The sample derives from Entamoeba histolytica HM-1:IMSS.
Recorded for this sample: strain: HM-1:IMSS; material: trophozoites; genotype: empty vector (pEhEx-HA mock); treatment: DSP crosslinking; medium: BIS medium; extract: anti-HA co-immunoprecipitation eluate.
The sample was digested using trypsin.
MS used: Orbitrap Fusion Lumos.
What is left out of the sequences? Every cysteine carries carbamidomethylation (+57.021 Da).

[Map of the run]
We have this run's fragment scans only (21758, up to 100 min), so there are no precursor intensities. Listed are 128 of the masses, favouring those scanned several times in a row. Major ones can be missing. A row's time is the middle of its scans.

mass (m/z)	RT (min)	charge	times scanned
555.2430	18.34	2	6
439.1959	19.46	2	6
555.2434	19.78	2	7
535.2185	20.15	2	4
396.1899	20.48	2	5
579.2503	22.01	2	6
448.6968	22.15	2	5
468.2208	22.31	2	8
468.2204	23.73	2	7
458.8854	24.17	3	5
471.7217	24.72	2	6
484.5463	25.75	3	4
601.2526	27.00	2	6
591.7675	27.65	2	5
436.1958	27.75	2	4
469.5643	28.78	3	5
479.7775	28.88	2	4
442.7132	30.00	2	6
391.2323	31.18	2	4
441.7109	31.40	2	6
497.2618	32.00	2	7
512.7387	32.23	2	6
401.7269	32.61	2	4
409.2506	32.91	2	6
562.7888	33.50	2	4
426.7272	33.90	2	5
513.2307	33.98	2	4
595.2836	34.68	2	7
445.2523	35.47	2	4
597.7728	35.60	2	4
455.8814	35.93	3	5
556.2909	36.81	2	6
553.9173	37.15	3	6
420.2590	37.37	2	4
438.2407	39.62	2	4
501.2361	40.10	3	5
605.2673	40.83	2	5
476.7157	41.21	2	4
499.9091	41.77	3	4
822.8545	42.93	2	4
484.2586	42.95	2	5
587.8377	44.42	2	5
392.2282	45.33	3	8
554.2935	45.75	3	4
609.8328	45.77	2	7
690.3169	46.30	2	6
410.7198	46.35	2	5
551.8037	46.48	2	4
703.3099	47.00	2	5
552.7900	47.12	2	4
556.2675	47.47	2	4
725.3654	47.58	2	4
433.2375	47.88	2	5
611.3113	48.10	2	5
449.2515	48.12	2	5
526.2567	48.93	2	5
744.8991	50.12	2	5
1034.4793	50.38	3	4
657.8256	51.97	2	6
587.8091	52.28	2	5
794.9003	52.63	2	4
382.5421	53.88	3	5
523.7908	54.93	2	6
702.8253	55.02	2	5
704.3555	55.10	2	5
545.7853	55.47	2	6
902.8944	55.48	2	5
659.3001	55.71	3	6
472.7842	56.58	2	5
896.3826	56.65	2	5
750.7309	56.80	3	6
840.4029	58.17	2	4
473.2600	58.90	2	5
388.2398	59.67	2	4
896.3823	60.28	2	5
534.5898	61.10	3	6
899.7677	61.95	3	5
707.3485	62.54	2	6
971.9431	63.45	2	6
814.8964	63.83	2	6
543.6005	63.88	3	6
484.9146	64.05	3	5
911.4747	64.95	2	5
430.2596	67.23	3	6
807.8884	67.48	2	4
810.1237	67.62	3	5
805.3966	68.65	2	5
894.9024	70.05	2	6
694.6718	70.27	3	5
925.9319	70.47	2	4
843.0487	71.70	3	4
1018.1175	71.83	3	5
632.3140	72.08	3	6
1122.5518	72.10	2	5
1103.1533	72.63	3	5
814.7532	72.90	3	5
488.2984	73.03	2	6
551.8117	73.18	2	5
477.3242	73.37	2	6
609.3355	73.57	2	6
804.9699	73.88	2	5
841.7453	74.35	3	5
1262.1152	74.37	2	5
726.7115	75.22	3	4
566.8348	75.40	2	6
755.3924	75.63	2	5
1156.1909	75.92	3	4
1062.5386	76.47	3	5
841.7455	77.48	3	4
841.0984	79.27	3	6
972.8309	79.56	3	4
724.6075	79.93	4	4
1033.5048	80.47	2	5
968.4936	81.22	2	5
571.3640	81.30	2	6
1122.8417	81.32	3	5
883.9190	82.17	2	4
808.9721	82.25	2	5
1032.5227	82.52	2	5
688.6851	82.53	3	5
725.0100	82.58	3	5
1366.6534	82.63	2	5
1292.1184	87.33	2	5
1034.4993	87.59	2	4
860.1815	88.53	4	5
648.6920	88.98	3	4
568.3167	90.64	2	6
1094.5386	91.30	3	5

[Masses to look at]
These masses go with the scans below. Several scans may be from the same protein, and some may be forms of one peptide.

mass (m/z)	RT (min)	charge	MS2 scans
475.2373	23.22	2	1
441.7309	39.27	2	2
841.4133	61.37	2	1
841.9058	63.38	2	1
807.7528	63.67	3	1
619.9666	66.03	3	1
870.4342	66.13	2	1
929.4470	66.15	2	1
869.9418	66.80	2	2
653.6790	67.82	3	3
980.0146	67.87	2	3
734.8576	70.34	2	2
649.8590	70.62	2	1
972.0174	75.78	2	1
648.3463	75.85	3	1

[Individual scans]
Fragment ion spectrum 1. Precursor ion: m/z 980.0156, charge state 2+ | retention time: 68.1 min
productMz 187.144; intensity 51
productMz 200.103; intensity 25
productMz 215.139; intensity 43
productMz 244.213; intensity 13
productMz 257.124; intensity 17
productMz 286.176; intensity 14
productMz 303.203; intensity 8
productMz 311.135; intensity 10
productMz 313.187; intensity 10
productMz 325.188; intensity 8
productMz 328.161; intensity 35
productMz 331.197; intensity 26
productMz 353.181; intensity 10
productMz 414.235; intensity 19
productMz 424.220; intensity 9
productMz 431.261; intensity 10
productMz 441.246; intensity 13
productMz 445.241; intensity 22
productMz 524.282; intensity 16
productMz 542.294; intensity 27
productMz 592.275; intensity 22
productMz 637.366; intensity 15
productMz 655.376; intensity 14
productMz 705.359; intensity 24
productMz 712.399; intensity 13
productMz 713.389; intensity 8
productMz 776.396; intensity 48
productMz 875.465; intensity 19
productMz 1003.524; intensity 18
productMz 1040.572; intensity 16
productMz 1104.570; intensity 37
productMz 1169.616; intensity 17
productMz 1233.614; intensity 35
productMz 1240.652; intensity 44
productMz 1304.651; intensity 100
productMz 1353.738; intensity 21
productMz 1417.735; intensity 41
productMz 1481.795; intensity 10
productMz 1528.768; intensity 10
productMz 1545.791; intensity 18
First choice: TIAQQIAETQVALM(ox)NPSK
Confidence: 99%
Fragment assignments: a2 187.144, int(AQ) 200.103, b2 215.139, int(QQ) 257.124, b3 286.176, y3-18 313.187, int(AQQ) 328.161, y3 331.197, b4 414.235, int(IAQQ) 441.246, y4 445.241, b5-18 524.282, b5 542.294, y5 592.275, b6-18 637.366, b6 655.376, y6 705.359, y7-64 712.399, y7 776.396, y8 875.465, y9 1003.524, y10-64 1040.572, y10 1104.570, y11-64 1169.616, y11 1233.614, y12-64 1240.652, y12 1304.651, y13-64 1353.738, y13 1417.735, y14-64 1481.795, y14-17 1528.768, y14 1545.791

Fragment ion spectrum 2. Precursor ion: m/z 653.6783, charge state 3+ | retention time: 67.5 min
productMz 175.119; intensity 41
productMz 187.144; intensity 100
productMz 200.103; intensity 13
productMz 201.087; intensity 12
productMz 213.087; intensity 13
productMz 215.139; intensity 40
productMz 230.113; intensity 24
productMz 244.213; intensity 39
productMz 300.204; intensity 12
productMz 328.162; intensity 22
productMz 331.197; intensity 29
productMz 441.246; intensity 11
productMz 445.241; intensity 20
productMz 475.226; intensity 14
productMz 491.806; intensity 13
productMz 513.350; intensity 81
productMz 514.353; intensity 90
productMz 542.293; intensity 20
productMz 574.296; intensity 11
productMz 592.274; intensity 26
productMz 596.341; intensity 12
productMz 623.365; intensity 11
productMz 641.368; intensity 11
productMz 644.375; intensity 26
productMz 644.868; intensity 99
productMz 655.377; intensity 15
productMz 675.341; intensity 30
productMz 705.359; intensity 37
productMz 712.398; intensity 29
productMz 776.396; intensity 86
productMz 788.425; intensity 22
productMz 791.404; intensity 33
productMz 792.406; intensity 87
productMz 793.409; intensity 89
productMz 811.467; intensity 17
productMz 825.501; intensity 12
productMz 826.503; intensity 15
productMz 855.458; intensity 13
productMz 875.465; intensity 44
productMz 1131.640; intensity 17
Same neutral mass as scan 1, at another charge. The peaks in common include that scan's b5, b6, y3, y4, y5, y6, y7 and y8.
First choice: TIAQQIAETQVALM(ox)NPSK
Confidence: 99%
Fragment assignments: a2 187.144, b2 215.139, int(AQQ) 328.162, y3 331.197, int(IAQQ) 441.246, y4 445.241, b5 542.293, y5 592.274, b6 655.377, y6 705.359, y7-64 712.398, y7 776.396, y8-64 811.467, b8 855.458, y8 875.465

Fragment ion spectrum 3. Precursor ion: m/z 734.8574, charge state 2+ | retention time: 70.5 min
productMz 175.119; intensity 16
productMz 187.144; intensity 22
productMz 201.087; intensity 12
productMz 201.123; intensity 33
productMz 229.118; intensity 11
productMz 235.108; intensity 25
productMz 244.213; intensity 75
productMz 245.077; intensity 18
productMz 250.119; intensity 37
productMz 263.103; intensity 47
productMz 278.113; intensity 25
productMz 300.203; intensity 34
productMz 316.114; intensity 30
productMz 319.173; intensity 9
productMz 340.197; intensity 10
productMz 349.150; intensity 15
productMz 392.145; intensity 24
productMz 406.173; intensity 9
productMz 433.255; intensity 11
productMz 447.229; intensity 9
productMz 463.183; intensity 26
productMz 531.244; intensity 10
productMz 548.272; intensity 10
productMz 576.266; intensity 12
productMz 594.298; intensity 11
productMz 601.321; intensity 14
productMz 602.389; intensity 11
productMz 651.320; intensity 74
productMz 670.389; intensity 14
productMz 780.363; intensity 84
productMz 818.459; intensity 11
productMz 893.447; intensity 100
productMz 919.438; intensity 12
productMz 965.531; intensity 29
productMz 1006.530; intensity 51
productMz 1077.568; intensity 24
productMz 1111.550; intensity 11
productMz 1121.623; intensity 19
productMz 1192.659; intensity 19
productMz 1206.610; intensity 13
First choice: FDEALLEGFQSGR
Confidence: 99%
Fragment assignments: y1 175.119, int(EA) 201.087, a2 235.108, int(DE) 245.077, b2 263.103, int(DEA) 316.114, y3 319.173, b3 392.145, y4 447.229, b4 463.183, a5 548.272, b5 576.266, y5 594.298, y6 651.320, y7 780.363, y8 893.447, y9 1006.530, y10 1077.568, y11 1206.610

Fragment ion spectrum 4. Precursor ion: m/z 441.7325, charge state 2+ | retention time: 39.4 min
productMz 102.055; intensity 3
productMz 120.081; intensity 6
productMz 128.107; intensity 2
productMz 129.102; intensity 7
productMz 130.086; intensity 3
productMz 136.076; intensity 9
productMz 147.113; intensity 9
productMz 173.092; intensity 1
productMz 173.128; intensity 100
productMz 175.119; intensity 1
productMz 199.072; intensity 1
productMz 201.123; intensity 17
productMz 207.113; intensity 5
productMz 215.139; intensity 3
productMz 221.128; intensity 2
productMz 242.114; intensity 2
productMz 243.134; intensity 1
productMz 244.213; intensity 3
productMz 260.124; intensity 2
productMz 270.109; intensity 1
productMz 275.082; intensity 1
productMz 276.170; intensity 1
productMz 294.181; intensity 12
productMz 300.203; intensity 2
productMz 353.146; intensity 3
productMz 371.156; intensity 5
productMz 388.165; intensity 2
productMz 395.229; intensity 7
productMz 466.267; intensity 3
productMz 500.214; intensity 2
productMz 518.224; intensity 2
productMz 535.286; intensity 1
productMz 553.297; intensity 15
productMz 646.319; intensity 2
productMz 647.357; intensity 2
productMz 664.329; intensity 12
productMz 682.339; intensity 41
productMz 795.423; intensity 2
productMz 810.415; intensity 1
First choice: SLESATFK
Confidence: 99%
Fragment assignments: imm(E) 102.055, imm(F) 120.081, y1-18 129.102, y1-17 130.086, y1 147.113, int(AT) 173.092, a2 173.128, b2 201.123, int(LE-28) 215.139, int(SAT-18) 242.114, int(LE) 243.134, int(SAT) 260.124, y2-18 276.170, y2 294.181, y3 395.229, y4 466.267, y5-18 535.286, y5 553.297, y6-18 664.329, y6 682.339, y7 795.423

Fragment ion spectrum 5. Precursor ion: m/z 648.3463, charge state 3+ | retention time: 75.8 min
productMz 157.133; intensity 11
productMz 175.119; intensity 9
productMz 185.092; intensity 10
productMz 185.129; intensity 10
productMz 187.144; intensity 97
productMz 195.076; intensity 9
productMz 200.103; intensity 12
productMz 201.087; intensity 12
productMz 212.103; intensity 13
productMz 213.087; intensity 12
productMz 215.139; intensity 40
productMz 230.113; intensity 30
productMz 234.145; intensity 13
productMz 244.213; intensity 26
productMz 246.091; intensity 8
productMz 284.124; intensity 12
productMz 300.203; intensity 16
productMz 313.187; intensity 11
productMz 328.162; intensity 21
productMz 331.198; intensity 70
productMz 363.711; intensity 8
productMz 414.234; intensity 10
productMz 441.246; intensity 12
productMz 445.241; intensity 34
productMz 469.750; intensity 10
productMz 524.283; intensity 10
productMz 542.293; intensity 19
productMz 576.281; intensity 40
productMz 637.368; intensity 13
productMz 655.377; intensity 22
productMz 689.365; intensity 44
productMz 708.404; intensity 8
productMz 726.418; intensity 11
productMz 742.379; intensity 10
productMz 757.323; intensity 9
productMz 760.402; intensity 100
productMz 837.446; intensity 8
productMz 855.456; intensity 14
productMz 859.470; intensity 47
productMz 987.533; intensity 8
Against scan 2, this peptide measures about 16.00 Da lighter. The peaks in common include scan 2's b2, b5, b6, b8, y3 and y4. Moved by the same mass: that scan's y5 to 576.281, y6 to 689.365, y7 to 760.402, y8 to 859.470.
First choice: TIAQQIAETQVALMNPSK
Confidence: 99%
Fragment assignments: int(IA-28) 157.133, int(PS) 185.092, int(IA) 185.129, a2 187.144, int(AQ) 200.103, int(AE) 201.087, int(NP) 212.103, b2 215.139, int(TQ) 230.113, y2 234.145, int(MN) 246.091, y3-18 313.187, int(AQQ) 328.162, y3 331.198, b4 414.234, int(IAQQ) 441.246, y4 445.241, b5-18 524.283, b5 542.293, y5 576.281, b6-18 637.368, b6 655.377, y6 689.365, b7-18 708.404, b7 726.418, y7 760.402, b8-18 837.446, b8 855.456, y8 859.470, y9 987.533

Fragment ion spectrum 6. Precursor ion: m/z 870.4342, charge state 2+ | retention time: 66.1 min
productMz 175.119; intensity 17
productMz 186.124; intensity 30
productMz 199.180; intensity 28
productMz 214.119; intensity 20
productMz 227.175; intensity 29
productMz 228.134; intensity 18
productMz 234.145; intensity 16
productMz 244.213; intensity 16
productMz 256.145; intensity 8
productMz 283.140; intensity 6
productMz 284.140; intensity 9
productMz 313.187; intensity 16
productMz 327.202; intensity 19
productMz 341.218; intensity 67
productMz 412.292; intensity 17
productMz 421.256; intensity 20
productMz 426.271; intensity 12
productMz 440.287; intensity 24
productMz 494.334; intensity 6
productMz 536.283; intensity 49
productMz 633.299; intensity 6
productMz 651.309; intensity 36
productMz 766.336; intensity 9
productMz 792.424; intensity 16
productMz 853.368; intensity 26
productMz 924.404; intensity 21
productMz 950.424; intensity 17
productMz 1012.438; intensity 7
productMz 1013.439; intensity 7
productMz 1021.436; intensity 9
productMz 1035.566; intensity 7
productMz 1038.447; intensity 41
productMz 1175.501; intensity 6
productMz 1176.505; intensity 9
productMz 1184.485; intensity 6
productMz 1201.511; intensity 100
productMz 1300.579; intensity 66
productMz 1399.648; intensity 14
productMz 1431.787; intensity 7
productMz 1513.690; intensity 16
First choice: ILNVVYNASDN(deam)DFVR
Confidence: 99%
Fragment assignments: y1 175.119, int(NV-28) 186.124, a2 199.180, int(NV) 214.119, b2 227.175, int(LN) 228.134, int(NVV) 313.187, int(LNV) 327.202, b3 341.218, a4 412.292, y3 421.256, int(LNVV) 426.271, b4 440.287, y4 536.283, y5-18 633.299, y5 651.309, y6 766.336, y7 853.368, y8 924.404, y9 1038.447, y10-17 1184.485, y10 1201.511, y11 1300.579, y12 1399.648, y13 1513.690

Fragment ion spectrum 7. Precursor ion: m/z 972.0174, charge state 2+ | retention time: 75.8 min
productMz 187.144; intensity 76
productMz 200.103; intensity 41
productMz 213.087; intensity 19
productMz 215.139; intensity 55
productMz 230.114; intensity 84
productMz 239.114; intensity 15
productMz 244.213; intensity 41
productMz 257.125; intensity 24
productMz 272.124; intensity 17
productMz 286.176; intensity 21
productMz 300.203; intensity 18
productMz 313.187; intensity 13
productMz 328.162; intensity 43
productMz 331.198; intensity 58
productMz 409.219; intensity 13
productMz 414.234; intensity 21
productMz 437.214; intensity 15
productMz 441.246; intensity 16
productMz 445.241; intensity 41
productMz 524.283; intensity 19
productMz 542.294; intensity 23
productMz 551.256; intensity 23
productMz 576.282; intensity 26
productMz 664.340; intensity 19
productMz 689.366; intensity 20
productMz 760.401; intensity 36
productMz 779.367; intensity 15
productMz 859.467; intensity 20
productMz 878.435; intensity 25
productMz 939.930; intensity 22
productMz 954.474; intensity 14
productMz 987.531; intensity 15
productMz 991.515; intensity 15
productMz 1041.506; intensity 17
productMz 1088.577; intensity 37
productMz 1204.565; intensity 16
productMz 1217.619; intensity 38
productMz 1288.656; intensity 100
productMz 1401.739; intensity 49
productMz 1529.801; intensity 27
The same neutral mass as scan 5, in a different charge state and at about the same time. Shared peaks include scan 5's b5, y3, y4, y5, y6, y7, y8 and y9.
First choice: TIAQQIAETQVALMNPSK
Confidence: 99%
Fragment assignments: a2 187.144, int(AQ) 200.103, b2 215.139, int(TQ) 230.114, int(QQ) 257.125, b3 286.176, y3-18 313.187, int(AQQ) 328.162, y3 331.198, b4 414.234, int(IAQQ) 441.246, y4 445.241, b5-18 524.283, b5 542.294, y5 576.282, y6 689.366, y7 760.401, y8 859.467, y9 987.531, y10 1088.577, y11 1217.619, y12 1288.656, y13 1401.739, y14 1529.801

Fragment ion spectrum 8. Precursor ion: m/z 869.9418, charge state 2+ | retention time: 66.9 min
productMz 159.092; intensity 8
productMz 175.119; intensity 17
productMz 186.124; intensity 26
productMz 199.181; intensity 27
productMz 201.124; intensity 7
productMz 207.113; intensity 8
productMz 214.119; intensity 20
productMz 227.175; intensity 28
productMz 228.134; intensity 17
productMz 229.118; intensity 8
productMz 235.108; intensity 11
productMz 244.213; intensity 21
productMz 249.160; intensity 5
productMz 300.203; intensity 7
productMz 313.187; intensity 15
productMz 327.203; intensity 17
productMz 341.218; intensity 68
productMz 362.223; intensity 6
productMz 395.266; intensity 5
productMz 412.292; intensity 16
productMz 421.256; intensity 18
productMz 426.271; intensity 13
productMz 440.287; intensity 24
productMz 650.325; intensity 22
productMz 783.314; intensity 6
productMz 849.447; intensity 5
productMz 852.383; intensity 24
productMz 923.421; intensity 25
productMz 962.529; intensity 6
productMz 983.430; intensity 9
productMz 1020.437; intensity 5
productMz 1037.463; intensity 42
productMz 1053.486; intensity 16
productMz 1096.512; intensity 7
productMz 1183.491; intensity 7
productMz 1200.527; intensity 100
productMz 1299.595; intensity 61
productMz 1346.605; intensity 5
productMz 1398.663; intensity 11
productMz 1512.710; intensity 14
Against scan 6, the neutral mass is about 0.98 Da lighter. Shared peaks include scan 6's b2, b3, b4, y1 and y3. Shifted by that mass: that scan's y5 to 650.325, y7 to 852.383, y8 to 923.421, y9 to 1037.463, y10 to 1200.527.
First choice: ILNVVYNASDNDFVR
Confidence: 99%
Fragment assignments: y1 175.119, int(NV-28) 186.124, a2 199.181, int(NV) 214.119, b2 227.175, int(LN) 228.134, int(NVV) 313.187, int(LNV) 327.203, b3 341.218, a4 412.292, y3 421.256, int(LNVV) 426.271, b4 440.287, y5 650.325, y7 852.383, y8 923.421, y9-17 1020.437, y9 1037.463, y10-17 1183.491, y10 1200.527, y11 1299.595, y12 1398.663, y13 1512.710

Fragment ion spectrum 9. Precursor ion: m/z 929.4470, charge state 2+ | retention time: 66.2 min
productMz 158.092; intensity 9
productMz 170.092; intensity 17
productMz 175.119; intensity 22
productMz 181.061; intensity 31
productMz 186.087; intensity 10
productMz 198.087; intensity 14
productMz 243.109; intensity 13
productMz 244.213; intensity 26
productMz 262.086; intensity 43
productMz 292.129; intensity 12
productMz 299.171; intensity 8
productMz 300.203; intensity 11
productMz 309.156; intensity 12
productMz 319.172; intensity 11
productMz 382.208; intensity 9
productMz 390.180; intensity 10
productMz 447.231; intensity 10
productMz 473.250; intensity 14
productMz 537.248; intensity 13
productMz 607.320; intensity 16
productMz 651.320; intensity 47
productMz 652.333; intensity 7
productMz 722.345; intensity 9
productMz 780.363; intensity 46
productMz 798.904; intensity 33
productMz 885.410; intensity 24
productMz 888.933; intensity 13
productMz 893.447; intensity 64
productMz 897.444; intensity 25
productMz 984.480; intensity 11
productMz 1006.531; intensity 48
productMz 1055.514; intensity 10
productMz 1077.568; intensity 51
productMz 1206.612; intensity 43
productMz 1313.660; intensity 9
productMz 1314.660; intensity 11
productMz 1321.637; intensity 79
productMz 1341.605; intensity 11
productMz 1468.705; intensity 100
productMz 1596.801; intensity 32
Compared with scan 3, this peptide measures about 389.18 Da heavier. Shared peaks include that scan's y3, y4, y6, y7, y8, y9, y10 and y11.
First choice: NM(ox)KFDEALLEGFQSGR
Confidence: 99%
Fragment assignments: y1-17 158.092, y1 175.119, b2-64 198.087, b2 262.086, y3 319.172, b3 390.180, y4 447.231, b4-64 473.250, b4 537.248, y6 651.320, y7 780.363, y14(2+) 798.904, y8 893.447, precursor-64(2+) 897.444, y9 1006.531, y10 1077.568, y11 1206.612, y12 1321.637, y13 1468.705, y14 1596.801
Probably mixed in: SSEGAAAAM(ox)SHTGSLAGNDAVYDAVFDR (3+, m/z 929.41): y5 607.320, y6 722.345, y7 885.410, y8 984.480, y9 1055.514, y12 1341.605

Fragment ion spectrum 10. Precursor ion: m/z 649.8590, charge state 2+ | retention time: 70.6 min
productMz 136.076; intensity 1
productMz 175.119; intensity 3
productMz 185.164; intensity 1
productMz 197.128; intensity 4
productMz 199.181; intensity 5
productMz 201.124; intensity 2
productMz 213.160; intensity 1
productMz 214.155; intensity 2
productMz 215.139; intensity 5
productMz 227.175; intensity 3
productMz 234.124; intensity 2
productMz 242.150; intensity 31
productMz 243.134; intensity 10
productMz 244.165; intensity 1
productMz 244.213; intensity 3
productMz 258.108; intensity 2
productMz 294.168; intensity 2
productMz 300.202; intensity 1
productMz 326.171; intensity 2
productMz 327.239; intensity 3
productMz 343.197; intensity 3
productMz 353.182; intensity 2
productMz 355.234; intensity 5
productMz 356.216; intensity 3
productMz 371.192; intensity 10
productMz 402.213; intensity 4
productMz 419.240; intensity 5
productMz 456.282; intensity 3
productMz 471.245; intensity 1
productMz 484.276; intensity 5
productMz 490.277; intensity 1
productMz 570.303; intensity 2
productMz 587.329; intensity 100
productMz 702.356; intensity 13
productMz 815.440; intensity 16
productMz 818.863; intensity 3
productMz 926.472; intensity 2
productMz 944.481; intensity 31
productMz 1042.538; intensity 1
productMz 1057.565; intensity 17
First choice: GAIIEIDPAPFR
Confidence: 99%
Fragment assignments: y1 175.119, int(II-28) 199.181, a3 214.155, int(IE-28) 215.139, int(II) 227.175, b3 242.150, int(IE) 243.134, int(IDP) 326.171, a4 327.239, b4 355.234, int(IIE) 356.216, y3-17 402.213, y3 419.240, a5 456.282, int(IEID) 471.245, b5 484.276, y4 490.277, y5-17 570.303, y5 587.329, y6 702.356, y7 815.440, y8-18 926.472, y8 944.481, y9 1057.565

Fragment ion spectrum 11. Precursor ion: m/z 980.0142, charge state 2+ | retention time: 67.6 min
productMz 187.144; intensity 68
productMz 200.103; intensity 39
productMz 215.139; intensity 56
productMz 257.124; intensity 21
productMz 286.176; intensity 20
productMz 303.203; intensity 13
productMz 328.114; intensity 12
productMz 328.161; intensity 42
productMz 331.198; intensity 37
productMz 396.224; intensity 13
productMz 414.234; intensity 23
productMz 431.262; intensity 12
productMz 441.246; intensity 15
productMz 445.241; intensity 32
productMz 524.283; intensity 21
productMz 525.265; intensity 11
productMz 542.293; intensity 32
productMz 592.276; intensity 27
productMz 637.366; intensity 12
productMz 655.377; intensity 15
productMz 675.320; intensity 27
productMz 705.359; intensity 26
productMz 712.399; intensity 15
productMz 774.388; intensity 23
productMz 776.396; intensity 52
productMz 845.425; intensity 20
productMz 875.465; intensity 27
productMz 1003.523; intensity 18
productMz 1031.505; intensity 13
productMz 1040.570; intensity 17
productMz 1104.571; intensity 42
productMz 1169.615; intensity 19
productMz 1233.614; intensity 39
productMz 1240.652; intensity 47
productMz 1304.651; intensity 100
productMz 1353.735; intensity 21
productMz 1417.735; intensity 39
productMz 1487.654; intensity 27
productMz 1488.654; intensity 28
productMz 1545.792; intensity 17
The same neutral mass as scan 2, at another charge and at about the same time. Shared peaks include that scan's b5, b6, y3, y4, y5, y6, y7 and y8.
First choice: TIAQQIAETQVALM(ox)NPSK
Confidence: 99%
Fragment assignments: a2 187.144, int(AQ) 200.103, b2 215.139, int(QQ) 257.124, b3 286.176, int(AQQ) 328.161, y3 331.198, b4-18 396.224, b4 414.234, int(IAQQ) 441.246, y4 445.241, b5-18 524.283, b5-17 525.265, b5 542.293, y5 592.276, b6-18 637.366, b6 655.377, y6 705.359, y7-64 712.399, y7 776.396, y8 875.465, y9 1003.523, y10-64 1040.570, y10 1104.571, y11-64 1169.615, y11 1233.614, y12-64 1240.652, y12 1304.651, y13-64 1353.735, y13 1417.735, y14 1545.792
Probably mixed in: KPYVETPDYNNEPDDEWAVAEWNR (3+, m/z 979.77): y5 675.320, y6 774.388, y7 845.425, y8 1031.505, y12 1487.654

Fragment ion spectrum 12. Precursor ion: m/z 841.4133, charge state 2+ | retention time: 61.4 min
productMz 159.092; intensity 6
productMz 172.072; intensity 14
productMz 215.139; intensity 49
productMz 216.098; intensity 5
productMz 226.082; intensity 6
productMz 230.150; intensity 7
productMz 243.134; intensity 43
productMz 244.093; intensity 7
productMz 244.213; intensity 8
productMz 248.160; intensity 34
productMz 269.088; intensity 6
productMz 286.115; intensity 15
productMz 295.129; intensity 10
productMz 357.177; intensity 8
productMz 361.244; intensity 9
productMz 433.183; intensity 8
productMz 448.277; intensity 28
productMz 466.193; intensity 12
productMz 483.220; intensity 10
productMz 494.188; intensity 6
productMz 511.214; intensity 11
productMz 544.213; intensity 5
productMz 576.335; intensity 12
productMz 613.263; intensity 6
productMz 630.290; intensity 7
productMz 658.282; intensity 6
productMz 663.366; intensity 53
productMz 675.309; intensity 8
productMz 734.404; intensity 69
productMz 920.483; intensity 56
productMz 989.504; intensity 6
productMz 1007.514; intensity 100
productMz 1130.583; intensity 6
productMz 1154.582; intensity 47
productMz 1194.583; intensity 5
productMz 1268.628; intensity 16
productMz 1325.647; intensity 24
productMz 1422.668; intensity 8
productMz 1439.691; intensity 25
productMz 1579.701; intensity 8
First choice: LENGNFSWASQSITK
Confidence: 99%
Fragment assignments: imm(W) 159.092, int(NG) 172.072, a2 215.139, int(SQ) 216.098, int(EN-18) 226.082, y2-18 230.150, b2 243.134, int(EN) 244.093, y2 248.160, int(NGN) 286.115, b3 357.177, y3 361.244, int(NGNF) 433.183, y4 448.277, b5-17 511.214, y5 576.335, b6-17 658.282, y6 663.366, b6 675.309, y7 734.404, y8 920.483, y9-18 989.504, y9 1007.514, y10 1154.582, y11 1268.628, y12 1325.647, y13-17 1422.668, y13 1439.691

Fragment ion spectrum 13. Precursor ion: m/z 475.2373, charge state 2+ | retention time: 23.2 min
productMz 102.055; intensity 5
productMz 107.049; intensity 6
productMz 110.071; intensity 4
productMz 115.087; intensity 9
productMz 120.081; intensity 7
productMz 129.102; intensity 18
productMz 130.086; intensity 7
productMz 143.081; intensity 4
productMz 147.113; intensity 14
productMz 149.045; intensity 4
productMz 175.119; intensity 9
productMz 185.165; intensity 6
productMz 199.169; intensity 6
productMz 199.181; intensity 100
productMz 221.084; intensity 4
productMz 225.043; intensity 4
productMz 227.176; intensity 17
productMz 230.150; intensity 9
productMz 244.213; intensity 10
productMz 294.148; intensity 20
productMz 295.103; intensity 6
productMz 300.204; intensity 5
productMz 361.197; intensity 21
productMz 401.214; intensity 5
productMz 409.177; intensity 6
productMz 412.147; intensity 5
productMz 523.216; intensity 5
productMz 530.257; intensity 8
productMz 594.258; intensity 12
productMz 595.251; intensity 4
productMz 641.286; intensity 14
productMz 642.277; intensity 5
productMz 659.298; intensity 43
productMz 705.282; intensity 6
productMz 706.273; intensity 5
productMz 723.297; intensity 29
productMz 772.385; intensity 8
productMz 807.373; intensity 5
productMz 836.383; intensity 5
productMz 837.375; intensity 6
First choice: LIEANDM(ox)K
Confidence: 99%
Fragment assignments: imm(E) 102.055, y1-18 129.102, y1-17 130.086, y1 147.113, a2 199.181, b2 227.176, y2-64 230.150, y2 294.148, y3 409.177, y4 523.216, y5-64 530.257, y5 594.258, y6-64 659.298, y6-18 705.282, y6-17 706.273, y6 723.297, y7-64 772.385, y7 836.383

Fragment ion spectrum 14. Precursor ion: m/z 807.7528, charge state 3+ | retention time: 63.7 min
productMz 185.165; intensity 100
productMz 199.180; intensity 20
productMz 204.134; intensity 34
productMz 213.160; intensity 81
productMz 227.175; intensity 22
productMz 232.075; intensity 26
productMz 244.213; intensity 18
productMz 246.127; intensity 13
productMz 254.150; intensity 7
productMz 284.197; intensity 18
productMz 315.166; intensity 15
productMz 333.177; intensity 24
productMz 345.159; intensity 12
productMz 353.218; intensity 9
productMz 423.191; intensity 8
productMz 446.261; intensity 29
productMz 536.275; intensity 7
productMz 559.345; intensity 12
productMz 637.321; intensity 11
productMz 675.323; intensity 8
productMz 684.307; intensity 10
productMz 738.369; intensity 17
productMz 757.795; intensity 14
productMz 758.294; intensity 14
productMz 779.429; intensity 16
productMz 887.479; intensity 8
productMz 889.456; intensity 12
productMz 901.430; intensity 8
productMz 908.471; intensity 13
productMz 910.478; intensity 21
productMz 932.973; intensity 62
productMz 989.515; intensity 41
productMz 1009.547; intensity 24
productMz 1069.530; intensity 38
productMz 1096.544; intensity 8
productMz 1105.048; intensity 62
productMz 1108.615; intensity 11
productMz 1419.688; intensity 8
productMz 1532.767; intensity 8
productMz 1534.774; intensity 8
First choice: VLACISSRPGQTGSVEGYILEGK
Confidence: 99%
Fragment assignments: a2 185.165, int(IL-28) 199.180, y2 204.134, b2 213.160, int(IL) 227.175, int(AC) 232.075, b3 284.197, y3-18 315.166, y3 333.177, int(LAC) 345.159, y4 446.261, y5 559.345, y7 779.429, b8 887.479, y17(2+) 889.456, y8 908.471, y18(2+) 932.973, y19(2+) 989.515, y20(2+) 1069.530, y21-17(2+) 1096.544, y21(2+) 1105.048, y15 1534.774

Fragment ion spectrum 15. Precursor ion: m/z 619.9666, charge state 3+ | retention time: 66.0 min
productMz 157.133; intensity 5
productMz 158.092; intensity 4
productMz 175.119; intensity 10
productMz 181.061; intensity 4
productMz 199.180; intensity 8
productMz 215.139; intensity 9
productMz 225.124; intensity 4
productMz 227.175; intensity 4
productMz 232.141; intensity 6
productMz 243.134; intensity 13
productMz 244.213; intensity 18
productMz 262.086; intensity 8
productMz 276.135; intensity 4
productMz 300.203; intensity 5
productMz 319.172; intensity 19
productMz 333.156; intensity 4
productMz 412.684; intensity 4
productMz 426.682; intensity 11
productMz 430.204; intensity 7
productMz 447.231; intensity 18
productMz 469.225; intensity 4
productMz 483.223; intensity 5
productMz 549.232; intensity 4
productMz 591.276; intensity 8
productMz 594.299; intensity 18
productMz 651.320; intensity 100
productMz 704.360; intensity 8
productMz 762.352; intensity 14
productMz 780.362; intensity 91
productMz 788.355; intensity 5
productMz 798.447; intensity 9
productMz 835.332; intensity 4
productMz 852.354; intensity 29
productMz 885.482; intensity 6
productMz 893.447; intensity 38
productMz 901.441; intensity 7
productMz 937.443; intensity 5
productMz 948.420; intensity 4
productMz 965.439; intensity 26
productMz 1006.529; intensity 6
Same neutral mass as scan 9, at another charge and at about the same time. Shared peaks include that scan's b2, y1, y3, y4, y6, y7, y8 and y9.
First choice: NM(ox)KFDEALLEGFQSGR
Confidence: 99%
Fragment assignments: y1-17 158.092, y1 175.119, int(LL-28) 199.180, int(LE-28) 215.139, int(LE-18) 225.124, int(LL) 227.175, y2 232.141, int(LE) 243.134, b2 262.086, int(M(ox)K) 276.135, y3 319.172, int(GFQ) 333.156, b7(2+) 426.682, y4-17 430.204, y4 447.231, b8(2+) 483.223, y5 594.299, y6 651.320, y7-18 762.352, y7 780.362, b7-64 788.355, b7-17 835.332, b7 852.354, y8 893.447, b8-64 901.441, a8 937.443, b8-17 948.420, b8 965.439, y9 1006.529

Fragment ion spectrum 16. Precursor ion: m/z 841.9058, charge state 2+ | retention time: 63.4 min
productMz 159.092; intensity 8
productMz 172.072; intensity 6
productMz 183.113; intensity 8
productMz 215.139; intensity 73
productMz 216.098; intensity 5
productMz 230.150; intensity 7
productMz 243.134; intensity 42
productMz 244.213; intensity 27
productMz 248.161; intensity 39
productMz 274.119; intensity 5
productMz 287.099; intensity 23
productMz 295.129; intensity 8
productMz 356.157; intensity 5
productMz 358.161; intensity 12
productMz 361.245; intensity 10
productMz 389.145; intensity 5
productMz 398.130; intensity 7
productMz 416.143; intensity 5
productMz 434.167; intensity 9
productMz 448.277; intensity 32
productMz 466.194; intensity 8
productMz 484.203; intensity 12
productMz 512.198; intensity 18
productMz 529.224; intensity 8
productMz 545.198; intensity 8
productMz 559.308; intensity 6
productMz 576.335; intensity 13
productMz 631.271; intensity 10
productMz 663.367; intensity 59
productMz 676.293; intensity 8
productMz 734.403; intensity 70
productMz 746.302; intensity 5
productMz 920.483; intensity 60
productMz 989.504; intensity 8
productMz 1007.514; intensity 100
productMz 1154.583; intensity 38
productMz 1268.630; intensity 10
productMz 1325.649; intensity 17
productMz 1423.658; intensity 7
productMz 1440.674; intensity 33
Compared with scan 12, this peptide measures about 0.98 Da heavier. Recurring here: scan 12's y5, y6, y7, y8, y9, y10, y11 and y12. Moved by the same mass: scan 12's b3 to 358.161, b6 to 676.293, y13 to 1440.674.
First choice: LEN(deam)GNFSWASQSITK
Confidence: 99%
Fragment assignments: imm(W) 159.092, int(GN) 172.072, a2 215.139, int(SQ) 216.098, y2-18 230.150, b2 243.134, y2 248.161, int(SW) 274.119, int(N(deam)GN) 287.099, b3 358.161, y3 361.245, int(EN(deam)GN) 416.143, int(N(deam)GNF) 434.167, y4 448.277, b5-17 512.198, b5 529.224, y5-17 559.308, y5 576.335, y6 663.367, b6 676.293, y7 734.403, b7-17 746.302, y8 920.483, y9-18 989.504, y9 1007.514, y10 1154.583, y11 1268.630, y12 1325.649, y13-17 1423.658, y13 1440.674

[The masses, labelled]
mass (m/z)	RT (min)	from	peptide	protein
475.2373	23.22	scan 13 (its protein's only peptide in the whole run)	LIEANDM(ox)K	Uncharacterized protein (C4LWN0) (rests on one peptide)
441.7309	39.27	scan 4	SLESATFK	40S ribosomal protein S8 (C4M0Q2)
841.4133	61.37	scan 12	LENGNFSWASQSITK	40S ribosomal protein S8 (C4M0Q2)
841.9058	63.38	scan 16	LEN(deam)GNFSWASQSITK	40S ribosomal protein S8 (C4M0Q2)
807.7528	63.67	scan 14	VLACISSRPGQTGSVEGYILEGK	40S ribosomal protein S8 (C4M0Q2)
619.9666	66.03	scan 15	NM(ox)KFDEALLEGFQSGR	40S ribosomal protein S8 (C4M0Q2)
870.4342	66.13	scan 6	ILNVVYNASDN(deam)DFVR	40S ribosomal protein S8 (C4M0Q2)
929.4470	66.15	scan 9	NM(ox)KFDEALLEGFQSGR	40S ribosomal protein S8 (C4M0Q2)
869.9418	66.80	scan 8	ILNVVYNASDNDFVR	40S ribosomal protein S8 (C4M0Q2)
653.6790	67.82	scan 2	TIAQQIAETQVALM(ox)NPSK	40S ribosomal protein S8 (C4M0Q2)
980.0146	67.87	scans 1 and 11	TIAQQIAETQVALM(ox)NPSK	40S ribosomal protein S8 (C4M0Q2)
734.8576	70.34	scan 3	FDEALLEGFQSGR	40S ribosomal protein S8 (C4M0Q2)
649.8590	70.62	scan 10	GAIIEIDPAPFR	40S ribosomal protein S8 (C4M0Q2)
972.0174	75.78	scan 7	TIAQQIAETQVALMNPSK	40S ribosomal protein S8 (C4M0Q2)
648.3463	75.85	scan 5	TIAQQIAETQVALMNPSK	40S ribosomal protein S8 (C4M0Q2)

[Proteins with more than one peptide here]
- Scans 1, 2, 3, 4, 5, 6, 7, 8, 9, 10, 11, 12, 14, 15 and 16: 8 peptides of 40S ribosomal protein S8 (EHI_009870, C4M0Q2). These scans cover residues 60-74, 78-92, 99-110, 129-136, 153-170 and 185-223 of its 237 residues.